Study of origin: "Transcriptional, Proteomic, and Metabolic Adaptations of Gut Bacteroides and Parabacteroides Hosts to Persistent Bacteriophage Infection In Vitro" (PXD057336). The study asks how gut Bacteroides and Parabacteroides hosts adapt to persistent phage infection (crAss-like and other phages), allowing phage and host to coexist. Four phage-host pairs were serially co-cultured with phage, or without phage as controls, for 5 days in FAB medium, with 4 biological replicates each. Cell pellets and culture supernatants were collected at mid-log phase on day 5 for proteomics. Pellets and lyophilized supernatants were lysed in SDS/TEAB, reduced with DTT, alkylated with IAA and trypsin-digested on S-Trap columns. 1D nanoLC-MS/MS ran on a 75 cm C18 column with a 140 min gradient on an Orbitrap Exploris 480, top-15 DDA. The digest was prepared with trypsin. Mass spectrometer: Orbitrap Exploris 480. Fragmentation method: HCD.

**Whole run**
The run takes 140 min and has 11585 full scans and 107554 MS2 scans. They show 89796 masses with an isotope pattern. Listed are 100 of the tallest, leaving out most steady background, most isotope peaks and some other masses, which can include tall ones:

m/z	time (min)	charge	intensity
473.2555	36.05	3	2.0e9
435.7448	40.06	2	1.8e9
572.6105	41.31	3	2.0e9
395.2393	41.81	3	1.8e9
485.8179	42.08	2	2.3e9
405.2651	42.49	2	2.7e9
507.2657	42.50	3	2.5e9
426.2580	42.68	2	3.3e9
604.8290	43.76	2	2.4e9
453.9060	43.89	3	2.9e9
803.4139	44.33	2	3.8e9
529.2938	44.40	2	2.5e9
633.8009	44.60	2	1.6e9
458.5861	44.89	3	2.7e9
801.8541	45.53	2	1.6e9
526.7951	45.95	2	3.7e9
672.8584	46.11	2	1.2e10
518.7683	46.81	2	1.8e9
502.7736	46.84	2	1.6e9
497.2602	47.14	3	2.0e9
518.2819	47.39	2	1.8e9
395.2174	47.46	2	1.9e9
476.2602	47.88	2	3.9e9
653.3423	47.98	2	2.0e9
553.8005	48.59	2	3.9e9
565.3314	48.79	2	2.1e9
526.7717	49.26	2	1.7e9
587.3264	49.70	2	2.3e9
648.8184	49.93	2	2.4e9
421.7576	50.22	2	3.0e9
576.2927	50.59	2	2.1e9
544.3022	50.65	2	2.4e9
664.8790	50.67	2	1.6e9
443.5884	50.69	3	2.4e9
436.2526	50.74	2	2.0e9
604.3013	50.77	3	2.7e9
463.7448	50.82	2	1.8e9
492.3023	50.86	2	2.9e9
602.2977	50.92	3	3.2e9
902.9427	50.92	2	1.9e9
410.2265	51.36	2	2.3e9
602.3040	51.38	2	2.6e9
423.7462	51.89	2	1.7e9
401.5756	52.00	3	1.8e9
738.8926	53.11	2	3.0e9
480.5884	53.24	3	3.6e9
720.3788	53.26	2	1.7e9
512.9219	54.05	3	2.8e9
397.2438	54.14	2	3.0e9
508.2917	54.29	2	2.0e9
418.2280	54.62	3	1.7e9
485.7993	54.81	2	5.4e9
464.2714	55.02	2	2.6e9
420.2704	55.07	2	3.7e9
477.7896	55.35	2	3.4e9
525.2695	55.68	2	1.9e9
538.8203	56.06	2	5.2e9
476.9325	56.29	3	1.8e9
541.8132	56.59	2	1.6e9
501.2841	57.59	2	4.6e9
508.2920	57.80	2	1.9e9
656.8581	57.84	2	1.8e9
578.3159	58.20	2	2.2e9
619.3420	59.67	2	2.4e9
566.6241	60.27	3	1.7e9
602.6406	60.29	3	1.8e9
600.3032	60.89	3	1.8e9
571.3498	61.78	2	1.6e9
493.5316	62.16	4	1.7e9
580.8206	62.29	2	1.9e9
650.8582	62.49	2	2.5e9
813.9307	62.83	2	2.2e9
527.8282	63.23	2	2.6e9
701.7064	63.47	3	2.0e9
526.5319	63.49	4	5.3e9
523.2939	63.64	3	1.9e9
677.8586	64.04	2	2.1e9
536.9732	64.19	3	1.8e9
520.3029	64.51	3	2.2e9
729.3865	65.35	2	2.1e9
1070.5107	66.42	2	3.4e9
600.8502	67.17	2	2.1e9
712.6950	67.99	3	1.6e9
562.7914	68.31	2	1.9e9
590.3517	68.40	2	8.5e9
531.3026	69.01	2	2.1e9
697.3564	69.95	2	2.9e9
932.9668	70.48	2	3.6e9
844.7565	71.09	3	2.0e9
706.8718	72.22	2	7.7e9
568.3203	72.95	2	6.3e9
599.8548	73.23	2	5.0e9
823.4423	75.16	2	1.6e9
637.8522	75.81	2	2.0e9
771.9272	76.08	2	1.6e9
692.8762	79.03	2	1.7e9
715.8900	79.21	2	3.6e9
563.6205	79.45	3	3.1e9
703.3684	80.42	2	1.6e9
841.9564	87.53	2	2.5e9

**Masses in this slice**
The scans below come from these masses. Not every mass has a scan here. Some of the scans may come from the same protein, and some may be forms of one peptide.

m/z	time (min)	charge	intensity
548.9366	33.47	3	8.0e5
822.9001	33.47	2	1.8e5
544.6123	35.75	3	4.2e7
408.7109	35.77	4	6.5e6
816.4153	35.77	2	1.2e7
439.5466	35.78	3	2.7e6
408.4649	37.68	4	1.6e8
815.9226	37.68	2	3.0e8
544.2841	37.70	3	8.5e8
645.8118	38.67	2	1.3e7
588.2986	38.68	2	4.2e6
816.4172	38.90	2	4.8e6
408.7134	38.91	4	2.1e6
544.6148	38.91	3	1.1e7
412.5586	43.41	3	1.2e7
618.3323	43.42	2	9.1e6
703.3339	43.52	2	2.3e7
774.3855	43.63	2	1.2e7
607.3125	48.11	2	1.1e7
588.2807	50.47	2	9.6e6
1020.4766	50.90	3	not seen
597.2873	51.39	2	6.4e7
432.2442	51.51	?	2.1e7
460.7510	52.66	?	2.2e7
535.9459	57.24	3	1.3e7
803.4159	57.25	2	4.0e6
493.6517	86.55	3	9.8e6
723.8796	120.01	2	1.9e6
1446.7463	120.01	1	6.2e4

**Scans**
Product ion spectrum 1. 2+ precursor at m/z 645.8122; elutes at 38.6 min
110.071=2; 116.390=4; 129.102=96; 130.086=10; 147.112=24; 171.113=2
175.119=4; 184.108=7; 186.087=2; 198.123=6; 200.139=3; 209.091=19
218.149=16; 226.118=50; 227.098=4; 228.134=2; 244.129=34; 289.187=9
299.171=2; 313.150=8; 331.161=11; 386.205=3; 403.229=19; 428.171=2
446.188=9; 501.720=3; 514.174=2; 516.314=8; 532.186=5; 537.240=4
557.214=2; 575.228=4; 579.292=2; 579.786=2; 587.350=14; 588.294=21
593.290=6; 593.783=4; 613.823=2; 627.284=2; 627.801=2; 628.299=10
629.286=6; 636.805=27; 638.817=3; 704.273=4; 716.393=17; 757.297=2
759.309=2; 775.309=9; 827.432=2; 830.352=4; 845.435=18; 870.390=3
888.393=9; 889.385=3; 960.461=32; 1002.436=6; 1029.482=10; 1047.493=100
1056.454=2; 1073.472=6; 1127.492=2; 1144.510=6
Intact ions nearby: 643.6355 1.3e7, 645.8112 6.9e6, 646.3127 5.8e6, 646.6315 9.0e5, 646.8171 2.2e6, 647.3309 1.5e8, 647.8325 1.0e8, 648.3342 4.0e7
Hits:
#1 DKSDEEAINAAK - firm, 99%
Source protein: Small ribosomal subunit protein uS2 (rpsB, Q8A0Z4, Bacteroides thetaiotaomicron)
Peaks accounted for: 147.112 y1; 218.149 y2; 289.187 y3; 403.229 y4; 516.314 y5; 587.350 y6; 716.393 y7; 845.435 y8; 960.461 y9; 1047.493 y10; 588.294 y11++; 244.129 b2; 331.161 b3; 446.188 b4; 575.228 b5; 704.273 b6; 775.309 b7; 888.393 b8; 1002.436 b9; 501.720 b9++; 1073.472 b10; 537.240 b10++; 1144.510 b11; 129.102 y1-H2O; 130.086 y1-NH3; 200.139 y2-H2O; 386.205 y4-NH3; 827.432 y8-H2O; 1029.482 y10-H2O; 579.292 y11-H2O++; 579.786 y11-NH3++; 226.118 b2-H2O; 313.150 b3-H2O; 557.214 b5-H2O; 757.297 b7-H2O; 870.390 b8-H2O; 1056.454 b10-NH3; 1127.492 b11-NH3; 636.805 parent-H2O++; 186.087 int. NA; 228.134 int. IN; 299.171 int. AIN

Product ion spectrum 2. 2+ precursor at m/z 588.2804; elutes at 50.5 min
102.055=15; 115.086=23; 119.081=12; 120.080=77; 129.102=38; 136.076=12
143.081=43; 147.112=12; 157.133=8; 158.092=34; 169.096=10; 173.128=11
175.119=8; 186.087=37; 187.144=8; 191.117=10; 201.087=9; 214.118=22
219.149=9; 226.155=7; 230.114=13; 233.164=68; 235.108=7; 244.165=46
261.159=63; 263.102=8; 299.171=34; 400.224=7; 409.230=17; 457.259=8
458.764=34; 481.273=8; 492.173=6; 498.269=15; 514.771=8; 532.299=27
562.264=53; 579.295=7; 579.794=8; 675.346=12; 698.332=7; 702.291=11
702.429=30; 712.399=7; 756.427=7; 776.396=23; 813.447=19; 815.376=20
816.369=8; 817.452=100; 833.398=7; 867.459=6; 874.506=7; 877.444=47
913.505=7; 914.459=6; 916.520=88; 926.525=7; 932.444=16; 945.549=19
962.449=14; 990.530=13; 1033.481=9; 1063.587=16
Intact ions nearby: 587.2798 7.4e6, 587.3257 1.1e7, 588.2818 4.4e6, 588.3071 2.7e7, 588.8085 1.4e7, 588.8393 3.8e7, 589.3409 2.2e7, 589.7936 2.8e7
Hits:
#1 AAAFIKED(-h2o)EEA - speculative, 25%
#2 AAAFIKEDE(-h2o)EA - speculative, 15%
#3 AAAFIKE(-h2o)DEEA - speculative, 15%
#4 AAAFIKEDEE(-h2o)A - speculative, 5%
#5 anything else - tentative, 40%
Source protein: Small ribosomal subunit protein uS2 (rpsB, Q8A0Z4, Bacteroides thetaiotaomicron), if the peptide is right
Fragments explained for the leading candidate: 702.291 y6; 815.376 y7; 962.449 y8; 1033.481 y9; 143.081 b2; 214.118 b3; 201.087 y2-H2O; 115.086 a2; 102.055 imm(E); 120.080 imm(F)

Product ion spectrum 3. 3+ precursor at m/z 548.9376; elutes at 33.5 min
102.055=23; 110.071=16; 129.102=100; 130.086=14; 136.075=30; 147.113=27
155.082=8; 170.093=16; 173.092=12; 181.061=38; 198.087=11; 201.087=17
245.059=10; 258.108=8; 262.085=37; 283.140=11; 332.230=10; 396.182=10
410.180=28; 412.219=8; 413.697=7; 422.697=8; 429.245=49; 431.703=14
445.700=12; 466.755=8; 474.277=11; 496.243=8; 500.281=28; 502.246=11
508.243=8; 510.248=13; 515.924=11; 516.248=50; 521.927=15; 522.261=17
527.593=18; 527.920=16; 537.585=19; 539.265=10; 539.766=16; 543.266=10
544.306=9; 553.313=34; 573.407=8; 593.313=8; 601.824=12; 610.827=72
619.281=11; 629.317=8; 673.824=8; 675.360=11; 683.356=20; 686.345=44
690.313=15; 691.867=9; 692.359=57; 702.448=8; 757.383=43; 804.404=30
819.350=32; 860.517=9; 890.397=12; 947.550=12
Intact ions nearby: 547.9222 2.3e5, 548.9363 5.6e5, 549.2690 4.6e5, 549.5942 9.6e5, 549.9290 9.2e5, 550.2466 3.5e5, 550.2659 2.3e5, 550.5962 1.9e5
Hits:
#1 AEKIDMEAAGEAPANK - good, 90%
Source protein: Small ribosomal subunit protein uS2 (rpsB, Q8A0Z4, Bacteroides thetaiotaomicron)
Peaks accounted for: 147.113 y1; 429.245 y4; 500.281 y5; 686.345 y7; 757.383 y8; 201.087 b2; 129.102 y1-H2O; 130.086 y1-NH3; 412.219 y4-NH3; 173.092 a2; 258.108 int. AGE; 283.140 int. PAN; 102.055 imm(E)
Looks chimeric with: NM(ox)YNGTSGTELKGKK [z=3] - 262.085 b2; 332.230 y3; 573.407 y5; 702.448 y6; 860.517 y8; 947.550 y9

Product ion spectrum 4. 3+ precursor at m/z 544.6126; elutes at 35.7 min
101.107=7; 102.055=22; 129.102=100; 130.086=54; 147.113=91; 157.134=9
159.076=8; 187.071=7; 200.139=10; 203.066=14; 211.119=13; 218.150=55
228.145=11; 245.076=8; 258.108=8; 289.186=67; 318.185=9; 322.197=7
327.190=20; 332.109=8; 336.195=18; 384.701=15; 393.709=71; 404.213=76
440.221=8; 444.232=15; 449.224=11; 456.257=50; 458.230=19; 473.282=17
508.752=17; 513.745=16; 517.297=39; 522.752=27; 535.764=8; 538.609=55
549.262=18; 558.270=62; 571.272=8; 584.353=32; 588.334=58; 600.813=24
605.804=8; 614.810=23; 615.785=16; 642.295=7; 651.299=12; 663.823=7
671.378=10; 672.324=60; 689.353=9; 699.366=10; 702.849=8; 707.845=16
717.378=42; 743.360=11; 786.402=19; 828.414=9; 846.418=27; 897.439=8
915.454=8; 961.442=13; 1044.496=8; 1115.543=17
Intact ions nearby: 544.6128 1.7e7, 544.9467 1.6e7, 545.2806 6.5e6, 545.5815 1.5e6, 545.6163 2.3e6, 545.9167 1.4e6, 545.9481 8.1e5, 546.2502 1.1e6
Compared with scan 1, the neutral mass is about 341.21 Da heavier. Recurring here: scan 1's y1, y2 and y3. Moved by the same mass, divided by the ion's charge: scan 1's b9++ to 672.324 (b12++ here), b10++ to 707.845 (b13++ here).
Hits:
#1 ARLDKSDEEAIN(deam)AAK - firm, 99%
Source protein: Small ribosomal subunit protein uS2 (rpsB, Q8A0Z4, Bacteroides thetaiotaomicron)
Peaks accounted for: 147.113 y1; 218.150 y2; 289.186 y3; 404.213 y4; 517.297 y5; 588.334 y6; 717.378 y7; 846.418 y8; 961.442 y9; 702.849 y13++; 228.145 b2; 456.257 b4; 584.353 b5; 671.378 b6; 336.195 b6++; 786.402 b7; 393.709 b7++; 915.454 b8; 458.230 b8++; 1044.496 b9; 522.752 b9++; 558.270 b10++; 614.810 b11++; 672.324 b12++; 707.845 b13++; 743.360 b14++; 129.102 y1-H2O; 130.086 y1-NH3; 200.139 y2-H2O; 699.366 y7-H2O; 828.414 y8-H2O; 211.119 b2-NH3; 327.190 b6-H2O++; 384.701 b7-H2O++; 897.439 b8-H2O; 449.224 b8-H2O++; 513.745 b9-H2O++; 549.262 b10-H2O++; 605.804 b11-H2O++; 538.609 parent-H2O+++; 159.076 int. N(deam)A-CO; 187.071 int. N(deam)A; 203.066 int. SD; 245.076 int. DE; 258.108 int. N(deam)AA; 332.109 int. SDE; 101.107 imm(K); 102.055 imm(E)

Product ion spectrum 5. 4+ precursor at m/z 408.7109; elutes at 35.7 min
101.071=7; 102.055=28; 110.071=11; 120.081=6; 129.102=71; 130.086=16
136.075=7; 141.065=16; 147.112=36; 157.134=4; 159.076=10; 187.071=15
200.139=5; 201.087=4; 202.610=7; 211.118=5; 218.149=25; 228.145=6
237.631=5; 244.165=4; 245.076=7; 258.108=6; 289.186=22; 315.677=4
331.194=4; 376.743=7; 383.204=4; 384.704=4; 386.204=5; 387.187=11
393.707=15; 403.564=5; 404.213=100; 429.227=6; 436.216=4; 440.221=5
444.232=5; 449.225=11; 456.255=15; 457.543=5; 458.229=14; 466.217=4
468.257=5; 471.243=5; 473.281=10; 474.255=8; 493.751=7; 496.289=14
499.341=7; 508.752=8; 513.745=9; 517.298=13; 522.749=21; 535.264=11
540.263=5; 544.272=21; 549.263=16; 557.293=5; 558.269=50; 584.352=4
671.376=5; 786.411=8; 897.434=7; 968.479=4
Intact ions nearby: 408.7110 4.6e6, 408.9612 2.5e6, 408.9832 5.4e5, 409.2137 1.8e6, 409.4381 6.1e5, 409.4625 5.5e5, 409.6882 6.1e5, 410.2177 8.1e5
Same neutral mass as scan 4, at another charge and at about the same time. Recurring here: that scan's b8++, b9++, b10++, y1, y2, y3, y4 and y5.
Hits:
#1 ARLDKSDEEAIN(deam)AAK - firm, 99%
Source protein: Small ribosomal subunit protein uS2 (rpsB, Q8A0Z4, Bacteroides thetaiotaomicron)
Peaks accounted for: 147.112 y1; 218.149 y2; 289.186 y3; 404.213 y4; 202.610 y4++; 517.298 y5; 228.145 b2; 456.255 b4; 584.352 b5; 671.376 b6; 786.411 b7; 393.707 b7++; 458.229 b8++; 522.749 b9++; 558.269 b10++; 129.102 y1-H2O; 130.086 y1-NH3; 200.139 y2-H2O; 386.204 y4-H2O; 387.187 y4-NH3; 211.118 b2-NH3; 384.704 b7-H2O++; 897.434 b8-H2O; 449.225 b8-H2O++; 513.745 b9-H2O++; 549.263 b10-H2O++; 159.076 int. N(deam)A-CO; 187.071 int. N(deam)A; 201.087 int. EA; 245.076 int. DE; 258.108 int. N(deam)AA; 102.055 imm(E)

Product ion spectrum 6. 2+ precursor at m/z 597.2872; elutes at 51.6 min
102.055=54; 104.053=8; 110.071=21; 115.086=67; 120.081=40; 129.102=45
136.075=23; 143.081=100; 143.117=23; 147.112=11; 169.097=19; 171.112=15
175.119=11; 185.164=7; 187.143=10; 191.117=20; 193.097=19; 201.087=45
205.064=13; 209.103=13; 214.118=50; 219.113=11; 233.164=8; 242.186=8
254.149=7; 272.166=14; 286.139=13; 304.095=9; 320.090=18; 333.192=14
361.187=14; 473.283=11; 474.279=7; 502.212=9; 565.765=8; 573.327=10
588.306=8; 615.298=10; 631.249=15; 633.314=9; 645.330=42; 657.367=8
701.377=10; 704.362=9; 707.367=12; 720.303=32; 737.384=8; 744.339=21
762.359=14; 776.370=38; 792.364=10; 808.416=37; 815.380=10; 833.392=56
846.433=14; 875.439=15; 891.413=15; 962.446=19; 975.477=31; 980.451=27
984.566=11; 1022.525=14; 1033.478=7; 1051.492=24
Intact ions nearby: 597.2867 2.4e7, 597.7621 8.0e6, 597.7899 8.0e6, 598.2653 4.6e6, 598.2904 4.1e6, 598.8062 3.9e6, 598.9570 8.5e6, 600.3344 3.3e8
Hits:
#1 AAAFIKEDEEA - tentative, 50%
#2 AAAFLKEDEEA - tentative, 50%
Source protein: Small ribosomal subunit protein uS2 (rpsB, Q8A0Z4, Bacteroides thetaiotaomicron)
Fragments explained for the leading candidate: 720.303 y6; 833.392 y7; 980.451 y8; 1051.492 y9; 143.081 b2; 214.118 b3; 361.187 b4; 846.433 b8; 975.477 b9; 201.087 y2-H2O; 815.380 y7-H2O; 962.446 y8-H2O; 1033.478 y9-H2O; 115.086 a2; 333.192 a4; 191.117 int. AF-CO; 219.113 int. AF; 242.186 int. IK; 502.212 int. KEDE; 102.055 imm(E); 120.081 imm(F)
Looks chimeric with: M(ox)GDVMGDLQGR [z=2] - 175.119 y1; 205.064 b2; 320.090 b3; 473.283 y4; 588.306 y5; 645.330 y6; 776.370 y7; 875.439 y8

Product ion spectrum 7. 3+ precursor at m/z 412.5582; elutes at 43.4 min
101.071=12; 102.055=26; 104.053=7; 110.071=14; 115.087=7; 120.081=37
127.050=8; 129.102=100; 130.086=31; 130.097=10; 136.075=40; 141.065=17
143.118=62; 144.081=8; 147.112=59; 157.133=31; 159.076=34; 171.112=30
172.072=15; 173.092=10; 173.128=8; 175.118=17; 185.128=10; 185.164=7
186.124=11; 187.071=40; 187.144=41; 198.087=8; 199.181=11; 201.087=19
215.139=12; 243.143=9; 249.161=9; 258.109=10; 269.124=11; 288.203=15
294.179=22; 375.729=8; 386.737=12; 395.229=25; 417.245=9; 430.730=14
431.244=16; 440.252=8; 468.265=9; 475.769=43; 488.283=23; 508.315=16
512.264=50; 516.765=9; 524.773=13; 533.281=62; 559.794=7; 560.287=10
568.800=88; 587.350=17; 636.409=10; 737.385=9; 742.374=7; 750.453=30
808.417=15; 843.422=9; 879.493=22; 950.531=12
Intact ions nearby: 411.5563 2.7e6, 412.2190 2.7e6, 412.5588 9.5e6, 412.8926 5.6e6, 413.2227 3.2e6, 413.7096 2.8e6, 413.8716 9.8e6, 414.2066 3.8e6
Hits:
#1 VADAENKITFK - firm, 99%
Source protein: Uncharacterized protein (DWX27_23685, A0A412NRI9, Bacteroides intestinalis)
Peaks accounted for: 147.112 y1; 294.179 y2; 395.229 y3; 508.315 y4; 636.409 y5; 750.453 y6; 375.729 y6++; 879.493 y7; 440.252 y7++; 950.531 y8; 475.769 y8++; 533.281 y9++; 568.800 y10++; 171.112 b2; 129.102 y1-H2O; 130.086 y1-NH3; 431.244 y7-H2O++; 524.773 y9-NH3++; 559.794 y10-H2O++; 560.287 y10-NH3++; 143.118 a2; 159.076 int. AD-CO; 173.092 int. AE-CO; 187.071 int. AD; 187.144 int. IT-CO; 201.087 int. AE; 215.139 int. IT; 243.143 int. NK; 258.109 int. ADA; 102.055 imm(E); 120.081 imm(F)

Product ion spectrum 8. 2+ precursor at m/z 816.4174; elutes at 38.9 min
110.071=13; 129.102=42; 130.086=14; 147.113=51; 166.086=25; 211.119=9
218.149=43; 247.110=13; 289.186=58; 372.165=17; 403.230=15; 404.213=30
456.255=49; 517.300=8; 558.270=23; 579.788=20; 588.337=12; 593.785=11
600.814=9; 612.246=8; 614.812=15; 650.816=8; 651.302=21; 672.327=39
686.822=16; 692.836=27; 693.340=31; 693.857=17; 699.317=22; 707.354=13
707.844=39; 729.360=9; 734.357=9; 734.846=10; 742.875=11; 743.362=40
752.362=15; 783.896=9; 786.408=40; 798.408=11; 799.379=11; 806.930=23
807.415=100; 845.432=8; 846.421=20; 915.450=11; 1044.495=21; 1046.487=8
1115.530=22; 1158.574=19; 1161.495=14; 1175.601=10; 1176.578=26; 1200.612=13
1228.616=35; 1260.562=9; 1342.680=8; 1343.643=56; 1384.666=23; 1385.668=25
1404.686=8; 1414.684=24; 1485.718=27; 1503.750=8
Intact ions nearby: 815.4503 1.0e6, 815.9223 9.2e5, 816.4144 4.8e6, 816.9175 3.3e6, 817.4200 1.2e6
The same neutral mass as scan 4, at another charge, but 3 min later. Recurring here: that scan's b14++, y1, y2, y3, y4, y5, y6 and y8.
Hits:
#1 ARLDKSDEEAIN(deam)AAK - firm, 99%
Source protein: Small ribosomal subunit protein uS2 (rpsB, Q8A0Z4, Bacteroides thetaiotaomicron)
Peaks accounted for: 147.113 y1; 218.149 y2; 289.186 y3; 404.213 y4; 517.300 y5; 588.337 y6; 846.421 y8; 1176.578 y11; 1404.686 y13; 456.255 b4; 786.408 b7; 915.450 b8; 1044.495 b9; 1115.530 b10; 558.270 b10++; 1228.616 b11; 614.812 b11++; 1343.643 b12; 672.327 b12++; 1414.684 b13; 707.844 b13++; 1485.718 b14; 743.362 b14++; 129.102 y1-H2O; 130.086 y1-NH3; 1158.574 y11-H2O; 579.788 y11-H2O++; 211.119 b2-NH3; 734.357 b14-H2O++; 734.846 b14-NH3++; 807.415 parent-H2O++

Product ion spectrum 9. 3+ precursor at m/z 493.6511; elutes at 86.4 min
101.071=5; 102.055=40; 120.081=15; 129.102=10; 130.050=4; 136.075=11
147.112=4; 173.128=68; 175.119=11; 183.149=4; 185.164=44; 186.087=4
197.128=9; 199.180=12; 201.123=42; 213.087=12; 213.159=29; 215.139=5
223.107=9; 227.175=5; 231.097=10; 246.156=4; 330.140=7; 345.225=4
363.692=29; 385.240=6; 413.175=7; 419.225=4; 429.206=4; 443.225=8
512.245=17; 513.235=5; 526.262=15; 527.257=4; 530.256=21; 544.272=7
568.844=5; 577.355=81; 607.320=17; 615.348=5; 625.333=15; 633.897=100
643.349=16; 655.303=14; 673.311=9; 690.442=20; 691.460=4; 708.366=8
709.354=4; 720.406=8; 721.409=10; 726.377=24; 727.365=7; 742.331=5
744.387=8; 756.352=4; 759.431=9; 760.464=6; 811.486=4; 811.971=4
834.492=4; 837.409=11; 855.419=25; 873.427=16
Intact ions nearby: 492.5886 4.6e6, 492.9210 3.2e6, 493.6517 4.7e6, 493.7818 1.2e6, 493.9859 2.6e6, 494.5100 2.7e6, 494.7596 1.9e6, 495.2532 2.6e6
Hits:
#1 VILPLRDGLTIIR - good, 90%
Source protein: O-methyltransferase/MSMEI_4947 (BILFYP9_00359, A0A6N2R122, Bacteroides intestinalis)
Peaks accounted for: 175.119 y1; 577.355 y10++; 385.240 y10+++; 633.897 y11++; 690.442 y12++; 213.159 b2; 568.844 y10-NH3++; 185.164 a2
Looks chimeric with: EAANQELLDFVAR [z=3] - 246.156 y2; 345.225 y3; 607.320 y5; 720.406 y6; 756.352 b7

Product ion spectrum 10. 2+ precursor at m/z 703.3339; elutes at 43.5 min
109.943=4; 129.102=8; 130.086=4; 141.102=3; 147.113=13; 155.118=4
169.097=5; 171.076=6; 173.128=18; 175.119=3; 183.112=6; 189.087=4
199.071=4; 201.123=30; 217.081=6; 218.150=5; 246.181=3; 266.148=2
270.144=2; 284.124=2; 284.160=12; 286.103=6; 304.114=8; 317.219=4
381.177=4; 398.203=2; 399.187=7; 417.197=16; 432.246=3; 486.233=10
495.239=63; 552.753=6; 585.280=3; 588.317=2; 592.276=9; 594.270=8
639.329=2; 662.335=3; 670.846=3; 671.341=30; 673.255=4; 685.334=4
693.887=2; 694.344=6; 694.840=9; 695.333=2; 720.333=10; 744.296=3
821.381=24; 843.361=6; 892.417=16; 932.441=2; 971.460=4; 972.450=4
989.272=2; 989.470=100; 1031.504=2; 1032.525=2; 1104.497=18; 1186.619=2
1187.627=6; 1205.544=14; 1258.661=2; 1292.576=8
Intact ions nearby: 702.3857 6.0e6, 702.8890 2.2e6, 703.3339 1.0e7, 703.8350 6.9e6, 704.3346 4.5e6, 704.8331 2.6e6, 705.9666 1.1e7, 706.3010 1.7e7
Hits:
#1 LSTDPATQC(cam)DAVK - firm, 99%
Source protein: Uncharacterized protein (DWX27_23685, A0A412NRI9, Bacteroides intestinalis)
Peaks accounted for: 147.113 y1; 246.181 y2; 317.219 y3; 432.246 y4; 592.276 y5; 720.333 y6; 821.381 y7; 892.417 y8; 989.470 y9; 495.239 y9++; 1104.497 y10; 552.753 y10++; 1205.544 y11; 1292.576 y12; 201.123 b2; 417.197 b4; 129.102 y1-H2O; 130.086 y1-NH3; 971.460 y9-H2O; 972.450 y9-NH3; 486.233 y9-H2O++; 594.270 y11-H2O++; 183.112 b2-H2O; 284.160 b3-H2O; 399.187 b4-H2O; 173.128 a2; 141.102 int. PA-CO; 169.097 int. PA; 171.076 int. ST-H2O; 189.087 int. ST; 199.071 int. TD-H2O; 217.081 int. TD; 270.144 int. PAT; 284.124 int. DPA; 286.103 int. STD-H2O; 304.114 int. STD; 398.203 int. PATQ; 673.255 int. PATQC(cam)D

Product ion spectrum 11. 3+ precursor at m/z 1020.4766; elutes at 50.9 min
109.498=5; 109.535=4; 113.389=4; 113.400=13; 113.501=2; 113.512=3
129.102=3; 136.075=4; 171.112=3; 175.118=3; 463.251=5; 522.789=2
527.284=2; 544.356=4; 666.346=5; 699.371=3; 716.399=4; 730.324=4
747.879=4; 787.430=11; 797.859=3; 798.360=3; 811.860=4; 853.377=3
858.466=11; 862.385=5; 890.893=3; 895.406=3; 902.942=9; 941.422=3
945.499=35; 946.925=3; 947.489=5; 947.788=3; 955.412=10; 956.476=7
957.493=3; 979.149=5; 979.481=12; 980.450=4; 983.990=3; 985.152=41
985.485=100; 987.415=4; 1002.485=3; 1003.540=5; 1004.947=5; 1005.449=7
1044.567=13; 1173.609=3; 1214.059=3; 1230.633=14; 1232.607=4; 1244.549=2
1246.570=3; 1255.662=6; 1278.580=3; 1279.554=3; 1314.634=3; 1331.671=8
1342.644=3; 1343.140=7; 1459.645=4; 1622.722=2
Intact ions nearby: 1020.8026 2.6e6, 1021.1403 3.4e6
Hits: no peptide assigned

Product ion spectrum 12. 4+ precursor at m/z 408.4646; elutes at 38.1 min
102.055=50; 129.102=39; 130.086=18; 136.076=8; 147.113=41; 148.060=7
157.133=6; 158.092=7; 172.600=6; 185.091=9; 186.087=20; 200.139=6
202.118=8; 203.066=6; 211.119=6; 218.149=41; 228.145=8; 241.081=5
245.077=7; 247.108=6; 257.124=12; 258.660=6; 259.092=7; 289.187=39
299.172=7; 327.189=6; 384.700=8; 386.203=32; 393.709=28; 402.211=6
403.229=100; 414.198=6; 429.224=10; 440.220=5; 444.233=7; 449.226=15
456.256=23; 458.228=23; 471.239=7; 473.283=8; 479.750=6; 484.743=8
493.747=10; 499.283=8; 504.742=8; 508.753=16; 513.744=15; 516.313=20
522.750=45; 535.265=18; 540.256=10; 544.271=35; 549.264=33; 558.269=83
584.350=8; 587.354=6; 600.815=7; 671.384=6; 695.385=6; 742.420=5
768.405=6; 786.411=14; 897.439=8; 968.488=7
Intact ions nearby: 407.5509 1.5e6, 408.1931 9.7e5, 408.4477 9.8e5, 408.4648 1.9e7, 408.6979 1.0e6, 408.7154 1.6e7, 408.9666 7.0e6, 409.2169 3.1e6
Against scan 5, the neutral mass is about 0.99 Da lighter. Recurring here: scan 5's b7, b7++, b8++, b9++, b10++, y1, y2 and y3. Moved by the same mass, divided by the ion's charge: scan 5's y4 to 403.229, y4++ to 202.118, y5 to 516.313.
Hits:
#1 ARLDKSDEEAINAAK - firm, 99%
Source protein: Small ribosomal subunit protein uS2 (rpsB, Q8A0Z4, Bacteroides thetaiotaomicron)
Peaks accounted for: 147.113 y1; 218.149 y2; 289.187 y3; 403.229 y4; 202.118 y4++; 516.313 y5; 258.660 y5++; 587.354 y6; 228.145 b2; 456.256 b4; 584.350 b5; 671.384 b6; 786.411 b7; 393.709 b7++; 458.228 b8++; 522.750 b9++; 558.269 b10++; 129.102 y1-H2O; 130.086 y1-NH3; 200.139 y2-H2O; 386.203 y4-NH3; 499.283 y5-NH3; 211.119 b2-NH3; 327.189 b6-H2O++; 768.405 b7-H2O; 384.700 b7-H2O++; 897.439 b8-H2O; 449.226 b8-H2O++; 513.744 b9-H2O++; 549.264 b10-H2O++; 158.092 int. NA-CO; 186.087 int. NA; 203.066 int. SD; 241.081 int. EE-H2O; 245.077 int. DE; 257.124 int. NAA; 259.092 int. EE; 299.172 int. AIN; 102.055 imm(E)

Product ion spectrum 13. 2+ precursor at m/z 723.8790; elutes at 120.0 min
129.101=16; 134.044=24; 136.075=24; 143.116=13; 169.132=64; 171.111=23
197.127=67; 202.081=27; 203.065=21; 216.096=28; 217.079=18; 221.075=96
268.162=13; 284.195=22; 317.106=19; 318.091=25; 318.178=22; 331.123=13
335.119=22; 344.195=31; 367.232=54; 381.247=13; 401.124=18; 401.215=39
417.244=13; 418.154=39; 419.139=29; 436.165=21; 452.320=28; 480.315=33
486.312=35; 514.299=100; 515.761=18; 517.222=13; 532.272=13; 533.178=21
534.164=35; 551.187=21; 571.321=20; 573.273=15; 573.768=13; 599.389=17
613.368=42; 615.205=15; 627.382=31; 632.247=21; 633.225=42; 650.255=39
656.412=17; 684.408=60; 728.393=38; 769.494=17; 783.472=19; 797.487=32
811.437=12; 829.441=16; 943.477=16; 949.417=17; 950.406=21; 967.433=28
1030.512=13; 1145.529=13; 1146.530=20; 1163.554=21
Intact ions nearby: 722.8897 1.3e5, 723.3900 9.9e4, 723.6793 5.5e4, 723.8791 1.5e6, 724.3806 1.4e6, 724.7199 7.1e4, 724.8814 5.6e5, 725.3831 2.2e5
Hits:
#1 LGIPVFGIVDTNSD - firm, 99%
Source protein: Small ribosomal subunit protein uS2 (rpsB, Q8A0Z4, Bacteroides thetaiotaomicron)
Peaks accounted for: 134.044 y1; 221.075 y2; 335.119 y3; 436.165 y4; 551.187 y5; 650.255 y6; 967.433 y9; 1163.554 y11; 171.111 b2; 284.195 b3; 381.247 b4; 480.315 b5; 627.382 b6; 684.408 b7; 797.487 b8; 203.065 y2-H2O; 317.106 y3-H2O; 318.091 y3-NH3; 418.154 y4-H2O; 419.139 y4-NH3; 533.178 y5-H2O; 534.164 y5-NH3; 632.247 y6-H2O; 949.417 y9-H2O; 950.406 y9-NH3; 1145.529 y11-H2O; 1146.530 y11-NH3; 143.116 a2; 452.320 a5; 599.389 a6; 656.412 a7; 769.494 a8; 169.132 int. PV-CO; 197.127 int. PV; 202.081 int. NS; 216.096 int. TN; 217.079 int. DT; 268.162 int. GIP; 318.178 int. FGI; 331.123 int. DTN; 344.195 int. PVF; 367.232 int. GIPV; 401.215 int. PVFG; 417.244 int. VFGI; 514.299 int. PVFGI; 613.368 int. PVFGIV

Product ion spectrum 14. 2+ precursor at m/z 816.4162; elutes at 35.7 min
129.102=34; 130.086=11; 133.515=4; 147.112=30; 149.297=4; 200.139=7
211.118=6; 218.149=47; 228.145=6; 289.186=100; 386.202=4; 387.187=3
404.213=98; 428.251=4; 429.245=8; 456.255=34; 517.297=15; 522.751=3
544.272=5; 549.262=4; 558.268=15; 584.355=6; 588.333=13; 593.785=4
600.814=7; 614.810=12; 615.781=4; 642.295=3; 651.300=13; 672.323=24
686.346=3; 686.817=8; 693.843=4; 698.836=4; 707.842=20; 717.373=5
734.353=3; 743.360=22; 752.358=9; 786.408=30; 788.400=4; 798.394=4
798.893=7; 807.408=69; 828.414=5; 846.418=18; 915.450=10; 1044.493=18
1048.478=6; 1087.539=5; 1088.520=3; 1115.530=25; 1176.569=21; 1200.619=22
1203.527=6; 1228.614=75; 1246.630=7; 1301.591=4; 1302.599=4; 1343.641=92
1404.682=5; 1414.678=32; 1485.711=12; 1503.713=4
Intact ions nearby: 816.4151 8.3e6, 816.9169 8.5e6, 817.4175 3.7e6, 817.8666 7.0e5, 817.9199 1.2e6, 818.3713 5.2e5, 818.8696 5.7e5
The same neutral mass as scan 4, at another charge and at about the same time. Shared peaks include scan 4's y1, y2, y3, y4, y5, y6, y7 and y8.
Hits:
#1 ARLDKSDEEAIN(deam)AAK - firm, 99%
Source protein: Small ribosomal subunit protein uS2 (rpsB, Q8A0Z4, Bacteroides thetaiotaomicron)
Peaks accounted for: 147.112 y1; 218.149 y2; 289.186 y3; 404.213 y4; 517.297 y5; 588.333 y6; 717.373 y7; 846.418 y8; 1048.478 y10; 1176.569 y11; 1404.682 y13; 228.145 b2; 456.255 b4; 584.355 b5; 786.408 b7; 915.450 b8; 1044.493 b9; 522.751 b9++; 1115.530 b10; 558.268 b10++; 1228.614 b11; 614.810 b11++; 1343.641 b12; 672.323 b12++; 1414.678 b13; 707.842 b13++; 1485.711 b14; 743.360 b14++; 129.102 y1-H2O; 130.086 y1-NH3; 200.139 y2-H2O; 386.202 y4-H2O; 387.187 y4-NH3; 828.414 y8-H2O; 693.843 y13-H2O++; 211.118 b2-NH3; 549.262 b10-H2O++; 698.836 b13-H2O++; 734.353 b14-H2O++; 1087.539 a10; 1200.619 a11; 807.408 parent-H2O++

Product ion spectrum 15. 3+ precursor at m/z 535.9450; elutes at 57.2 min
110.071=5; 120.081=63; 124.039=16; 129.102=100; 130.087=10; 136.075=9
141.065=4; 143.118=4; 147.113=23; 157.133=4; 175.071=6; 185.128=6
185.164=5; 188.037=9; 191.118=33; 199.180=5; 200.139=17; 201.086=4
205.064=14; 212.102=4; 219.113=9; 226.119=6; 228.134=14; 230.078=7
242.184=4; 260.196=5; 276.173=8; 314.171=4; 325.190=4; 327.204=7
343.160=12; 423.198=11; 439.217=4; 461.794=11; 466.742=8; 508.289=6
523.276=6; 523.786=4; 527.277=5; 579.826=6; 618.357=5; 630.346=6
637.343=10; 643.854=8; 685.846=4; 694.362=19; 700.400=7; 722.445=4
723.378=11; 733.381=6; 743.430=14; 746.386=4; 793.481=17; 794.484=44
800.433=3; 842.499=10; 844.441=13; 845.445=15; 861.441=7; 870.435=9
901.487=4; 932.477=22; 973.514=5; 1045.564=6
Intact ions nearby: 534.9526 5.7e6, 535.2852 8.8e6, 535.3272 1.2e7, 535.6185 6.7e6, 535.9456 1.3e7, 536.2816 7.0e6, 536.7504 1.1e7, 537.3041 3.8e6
Hits:
#1 AFNDLIAQDSRVEK - firm, 99%
Source protein: O-methyltransferase/MSMEI_4947 (BILFYP9_00359, A0A6N2R122, Bacteroides intestinalis)
Peaks accounted for: 147.113 y1; 618.357 y5; 733.381 y6; 861.441 y7; 932.477 y8; 466.742 y8++; 1045.564 y9; 579.826 y10++; 637.343 y11++; 694.362 y12++; 219.113 b2; 129.102 y1-H2O; 130.087 y1-NH3; 685.846 y12-NH3++; 191.118 a2; 343.160 int. NDL; 120.081 imm(F)

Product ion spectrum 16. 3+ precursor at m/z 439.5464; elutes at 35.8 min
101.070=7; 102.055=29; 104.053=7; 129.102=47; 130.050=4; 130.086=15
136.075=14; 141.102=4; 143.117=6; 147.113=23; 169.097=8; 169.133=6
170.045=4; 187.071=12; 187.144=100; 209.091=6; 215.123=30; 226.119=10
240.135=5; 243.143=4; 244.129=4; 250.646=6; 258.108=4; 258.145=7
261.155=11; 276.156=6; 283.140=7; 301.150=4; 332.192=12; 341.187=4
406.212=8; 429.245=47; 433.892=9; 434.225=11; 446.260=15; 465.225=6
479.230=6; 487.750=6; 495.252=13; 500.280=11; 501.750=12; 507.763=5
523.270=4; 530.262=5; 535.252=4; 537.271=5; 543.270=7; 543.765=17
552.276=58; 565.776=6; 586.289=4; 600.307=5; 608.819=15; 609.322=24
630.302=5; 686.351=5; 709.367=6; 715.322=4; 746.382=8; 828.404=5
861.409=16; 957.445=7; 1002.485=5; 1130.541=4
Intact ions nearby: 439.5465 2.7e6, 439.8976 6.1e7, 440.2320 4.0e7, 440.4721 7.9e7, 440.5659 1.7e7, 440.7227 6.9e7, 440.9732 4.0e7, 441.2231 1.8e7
Relative to scan 3, this peptide measures about 328.17 Da lighter. The peaks in common include scan 3's y1, y4, y5 and y7.
Hits:
#1 IDMEAAGEAPANK - good, 90%
Source protein: Small ribosomal subunit protein uS2 (rpsB, Q8A0Z4, Bacteroides thetaiotaomicron)
Peaks accounted for: 147.113 y1; 261.155 y2; 332.192 y3; 429.245 y4; 215.123 y4++; 500.280 y5; 250.646 y5++; 686.351 y7; 957.445 y10; 479.230 y10++; 129.102 y1-H2O; 130.086 y1-NH3; 243.143 y2-H2O; 244.129 y2-NH3; 240.135 int. APA; 258.108 int. AGE; 283.140 int. PAN; 102.055 imm(E); 104.053 imm(M)
Looks chimeric with: TLNKDHYGLEK [z=3] - 276.156 y2; 446.260 y4; 609.322 y5; 746.382 y6; 861.409 y7

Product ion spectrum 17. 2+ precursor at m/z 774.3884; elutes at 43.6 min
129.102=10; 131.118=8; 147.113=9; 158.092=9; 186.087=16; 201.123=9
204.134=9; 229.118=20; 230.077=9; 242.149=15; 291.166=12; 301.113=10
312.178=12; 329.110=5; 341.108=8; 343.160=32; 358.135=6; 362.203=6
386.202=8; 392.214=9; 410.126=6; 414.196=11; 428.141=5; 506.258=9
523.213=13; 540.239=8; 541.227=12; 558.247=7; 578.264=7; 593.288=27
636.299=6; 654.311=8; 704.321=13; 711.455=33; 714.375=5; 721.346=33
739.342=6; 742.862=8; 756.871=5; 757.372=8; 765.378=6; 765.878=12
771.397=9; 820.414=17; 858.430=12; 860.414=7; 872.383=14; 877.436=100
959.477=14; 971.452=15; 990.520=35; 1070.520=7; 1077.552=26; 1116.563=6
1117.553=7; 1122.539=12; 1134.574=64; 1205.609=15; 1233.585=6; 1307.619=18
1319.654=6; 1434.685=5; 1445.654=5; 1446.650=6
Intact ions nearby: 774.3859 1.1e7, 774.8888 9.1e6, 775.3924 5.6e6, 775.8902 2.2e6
Hits:
#1 IDNAGSLGVQSNTSGK - firm, 99%
Source protein: Uncharacterized protein (DWX27_23685, A0A412NRI9, Bacteroides intestinalis)
Peaks accounted for: 147.113 y1; 204.134 y2; 291.166 y3; 392.214 y4; 506.258 y5; 593.288 y6; 721.346 y7; 820.414 y8; 877.436 y9; 990.520 y10; 1077.552 y11; 1134.574 y12; 1205.609 y13; 1319.654 y14; 1434.685 y15; 229.118 b2; 343.160 b3; 414.196 b4; 558.247 b6; 129.102 y1-H2O; 704.321 y7-NH3; 860.414 y9-NH3; 1116.563 y12-H2O; 1117.553 y12-NH3; 540.239 b6-H2O; 541.227 b6-NH3; 654.311 b7-NH3; 201.123 a2; 386.202 a4; 765.378 parent-H2O++; 765.878 parent-NH3++; 158.092 int. NA-CO; 186.087 int. NA; 230.077 int. DN; 301.113 int. DNA; 358.135 int. DNAG
Looks chimeric with: APM(ox)YVVGETTGDHR [z=2] - 312.178 y2; 578.264 b5; 872.383 y8; 971.452 y9; 1070.520 y10; 1233.585 y11

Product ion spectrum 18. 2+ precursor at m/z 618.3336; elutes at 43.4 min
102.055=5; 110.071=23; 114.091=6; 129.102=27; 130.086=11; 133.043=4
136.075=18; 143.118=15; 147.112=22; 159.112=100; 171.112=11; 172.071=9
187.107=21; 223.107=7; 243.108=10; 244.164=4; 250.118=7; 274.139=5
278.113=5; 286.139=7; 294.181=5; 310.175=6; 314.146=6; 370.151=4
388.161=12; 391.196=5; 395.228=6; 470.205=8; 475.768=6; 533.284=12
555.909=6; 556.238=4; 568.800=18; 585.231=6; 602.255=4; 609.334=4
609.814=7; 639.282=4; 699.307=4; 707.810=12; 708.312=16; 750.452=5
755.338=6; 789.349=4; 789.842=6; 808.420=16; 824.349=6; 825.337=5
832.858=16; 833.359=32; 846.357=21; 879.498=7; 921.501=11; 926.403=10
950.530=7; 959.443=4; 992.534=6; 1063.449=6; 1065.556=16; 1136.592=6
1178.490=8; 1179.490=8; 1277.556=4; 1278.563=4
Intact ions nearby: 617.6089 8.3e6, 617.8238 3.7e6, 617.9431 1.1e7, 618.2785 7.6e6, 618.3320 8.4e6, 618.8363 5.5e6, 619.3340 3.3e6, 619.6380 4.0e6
Same neutral mass as scan 7, in a different charge state and at about the same time. The peaks in common include that scan's y2, y3, y6, y7, y8, y8++, y9++ and y10++.
Hits:
#1 VADAENKITFK - firm, 99%
Source protein: Uncharacterized protein (DWX27_23685, A0A412NRI9, Bacteroides intestinalis)
Peaks accounted for: 147.112 y1; 294.181 y2; 395.228 y3; 750.452 y6; 879.498 y7; 950.530 y8; 475.768 y8++; 1065.556 y9; 533.284 y9++; 1136.592 y10; 568.800 y10++; 171.112 b2; 286.139 b3; 129.102 y1-H2O; 130.086 y1-NH3; 143.118 a2; 609.334 parent-H2O++; 102.055 imm(E)
Looks chimeric with: SVSYHVDHGNGLDC(cam)YK [z=3] - 187.107 b2; 274.139 b3; 310.175 y2; 470.205 y3; 585.231 y4; 755.338 y6; 926.403 y8; 1178.490 y10; 1277.556 y11

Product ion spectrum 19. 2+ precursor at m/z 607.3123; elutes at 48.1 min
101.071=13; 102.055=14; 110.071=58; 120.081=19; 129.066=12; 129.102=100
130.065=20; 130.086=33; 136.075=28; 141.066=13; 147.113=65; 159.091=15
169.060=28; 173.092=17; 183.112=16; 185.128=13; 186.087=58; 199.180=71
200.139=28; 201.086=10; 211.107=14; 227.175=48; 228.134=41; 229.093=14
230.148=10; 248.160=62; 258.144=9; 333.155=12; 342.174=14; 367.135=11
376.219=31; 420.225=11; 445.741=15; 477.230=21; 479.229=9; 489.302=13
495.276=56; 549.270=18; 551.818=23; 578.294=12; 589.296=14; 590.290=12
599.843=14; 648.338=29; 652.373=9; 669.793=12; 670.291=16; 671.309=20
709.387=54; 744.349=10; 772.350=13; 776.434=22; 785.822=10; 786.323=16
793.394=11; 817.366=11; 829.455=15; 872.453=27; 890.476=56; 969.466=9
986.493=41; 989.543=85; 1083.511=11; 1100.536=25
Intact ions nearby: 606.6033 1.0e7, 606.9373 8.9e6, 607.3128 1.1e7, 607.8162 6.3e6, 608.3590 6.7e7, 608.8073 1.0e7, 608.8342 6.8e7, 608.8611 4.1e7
Hits:
#1 INNYGYITQK - firm, 99%
Source protein: Uncharacterized protein (DWX27_23685, A0A412NRI9, Bacteroides intestinalis)
Peaks accounted for: 147.113 y1; 376.219 y3; 489.302 y4; 709.387 y6; 872.453 y7; 986.493 y8; 1100.536 y9; 228.134 b2; 342.174 b3; 129.102 y1-H2O; 130.086 y1-NH3; 258.144 y2-NH3; 969.466 y8-NH3; 1083.511 y9-NH3; 211.107 b2-NH3; 200.139 a2; 101.071 imm(Q); 136.075 imm(Y)

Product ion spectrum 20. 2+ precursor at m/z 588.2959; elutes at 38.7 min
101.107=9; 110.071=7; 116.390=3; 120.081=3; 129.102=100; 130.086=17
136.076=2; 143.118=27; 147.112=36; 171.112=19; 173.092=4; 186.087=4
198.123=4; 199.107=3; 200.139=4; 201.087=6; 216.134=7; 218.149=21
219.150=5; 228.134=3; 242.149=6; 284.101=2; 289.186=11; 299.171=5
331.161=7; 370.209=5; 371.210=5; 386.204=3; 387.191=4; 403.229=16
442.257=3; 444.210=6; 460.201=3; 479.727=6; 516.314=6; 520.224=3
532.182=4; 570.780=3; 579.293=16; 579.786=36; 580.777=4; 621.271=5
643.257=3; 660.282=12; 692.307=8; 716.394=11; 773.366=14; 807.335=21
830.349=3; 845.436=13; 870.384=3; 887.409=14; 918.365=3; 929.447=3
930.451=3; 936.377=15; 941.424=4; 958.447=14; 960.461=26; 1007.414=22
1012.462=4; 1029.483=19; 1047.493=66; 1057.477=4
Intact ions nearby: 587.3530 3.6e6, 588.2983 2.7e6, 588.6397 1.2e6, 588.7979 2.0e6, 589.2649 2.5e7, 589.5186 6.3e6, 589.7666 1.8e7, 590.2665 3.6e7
Against scan 1, the neutral mass is about 115.03 Da lighter. The two peak together, so the shorter may have broken off the longer in the ion source. Recurring here: scan 1's y2, y3, y4, y5, y7, y8, y9 and y10. Moved by the same mass: that scan's b3 to 216.134 (b2 here), b4 to 331.161 (b3 here), b5 to 460.201 (b4 here), b7 to 660.282 (b6 here), b8 to 773.366 (b7 here).
Hits:
#1 KSDEEAINAAK - firm, 99%
Source protein: Small ribosomal subunit protein uS2 (rpsB, Q8A0Z4, Bacteroides thetaiotaomicron)
Peaks accounted for: 147.112 y1; 218.149 y2; 289.186 y3; 403.229 y4; 516.314 y5; 716.394 y7; 845.436 y8; 960.461 y9; 1047.493 y10; 216.134 b2; 331.161 b3; 460.201 b4; 660.282 b6; 773.366 b7; 387.191 b7++; 887.409 b8; 444.210 b8++; 958.447 b9; 479.727 b9++; 1029.483 b10; 129.102 y1-H2O; 130.086 y1-NH3; 200.139 y2-H2O; 386.204 y4-NH3; 198.123 b2-H2O; 199.107 b2-NH3; 643.257 b6-NH3; 870.384 b8-NH3; 941.424 b9-NH3; 1012.462 b10-NH3; 101.107 a1; 930.451 a9; 579.293 parent-H2O++; 579.786 parent-NH3++; 173.092 int. EA-CO; 186.087 int. NA; 201.087 int. EA; 228.134 int. IN; 299.171 int. AIN; 370.209 int. AINA; 219.150 y2 iso1

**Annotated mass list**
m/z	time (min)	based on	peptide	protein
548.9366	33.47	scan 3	AEKIDMEAAGEAPANK	rpsB
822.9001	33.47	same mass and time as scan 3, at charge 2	AEKIDMEAAGEAPANK	rpsB
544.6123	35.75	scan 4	ARLDKSDEEAIN(deam)AAK	rpsB
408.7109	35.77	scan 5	ARLDKSDEEAIN(deam)AAK	rpsB
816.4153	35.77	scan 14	ARLDKSDEEAIN(deam)AAK	rpsB
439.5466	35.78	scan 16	IDMEAAGEAPANK	rpsB
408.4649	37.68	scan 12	ARLDKSDEEAINAAK	rpsB
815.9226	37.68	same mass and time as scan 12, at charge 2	ARLDKSDEEAINAAK	rpsB
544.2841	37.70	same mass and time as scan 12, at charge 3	ARLDKSDEEAINAAK	rpsB
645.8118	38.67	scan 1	DKSDEEAINAAK	rpsB
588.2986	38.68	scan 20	KSDEEAINAAK	rpsB
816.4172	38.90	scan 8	ARLDKSDEEAIN(deam)AAK	rpsB
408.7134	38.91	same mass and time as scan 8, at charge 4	ARLDKSDEEAIN(deam)AAK	rpsB
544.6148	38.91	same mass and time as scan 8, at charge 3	ARLDKSDEEAIN(deam)AAK	rpsB
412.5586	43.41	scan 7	VADAENKITFK	Uncharacterized protein (A0A412NRI9)
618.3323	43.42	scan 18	VADAENKITFK	Uncharacterized protein (A0A412NRI9)
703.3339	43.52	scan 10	LSTDPATQC(cam)DAVK	Uncharacterized protein (A0A412NRI9)
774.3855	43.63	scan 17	IDNAGSLGVQSNTSGK	Uncharacterized protein (A0A412NRI9)
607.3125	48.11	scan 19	INNYGYITQK	Uncharacterized protein (A0A412NRI9)
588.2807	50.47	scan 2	AAAFIKED(-h2o)EEA (only a guess)	rpsB, if the peptide is right
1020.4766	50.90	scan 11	unknown	-
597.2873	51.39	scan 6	AAAFIKEDEEA (I or L uncertain)	rpsB
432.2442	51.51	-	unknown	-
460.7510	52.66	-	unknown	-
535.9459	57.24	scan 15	AFNDLIAQDSRVEK	O-methyltransferase/MSMEI_4947 (A0A6N2R122)
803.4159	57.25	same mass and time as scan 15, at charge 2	AFNDLIAQDSRVEK	O-methyltransferase/MSMEI_4947 (A0A6N2R122)
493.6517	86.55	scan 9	VILPLRDGLTIIR	O-methyltransferase/MSMEI_4947 (A0A6N2R122)
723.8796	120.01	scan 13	LGIPVFGIVDTNSD	rpsB
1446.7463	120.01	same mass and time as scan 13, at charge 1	LGIPVFGIVDTNSD	rpsB

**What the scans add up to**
- Scans 1, 3, 4, 5, 6, 8, 12, 13, 14, 16 and 20: 7 peptides of Small ribosomal subunit protein uS2 (rpsB, Q8A0Z4, Bacteroides thetaiotaomicron). These scans cover residues 179-192, 230-245 and 253-278 of its 278 residues. Scan 2 may belong here too.
- Scans 7, 10, 17, 18 and 19: 4 peptides of Uncharacterized protein (DWX27_23685, A0A412NRI9, Bacteroides intestinalis). These scans cover residues 416-439 and 558-583 of its 751 residues.
- Scans 9 and 15: 2 peptides of O-methyltransferase/MSMEI_4947 (BILFYP9_00359, A0A6N2R122, Bacteroides intestinalis). These scans cover residues 181-207 of its 209 residues.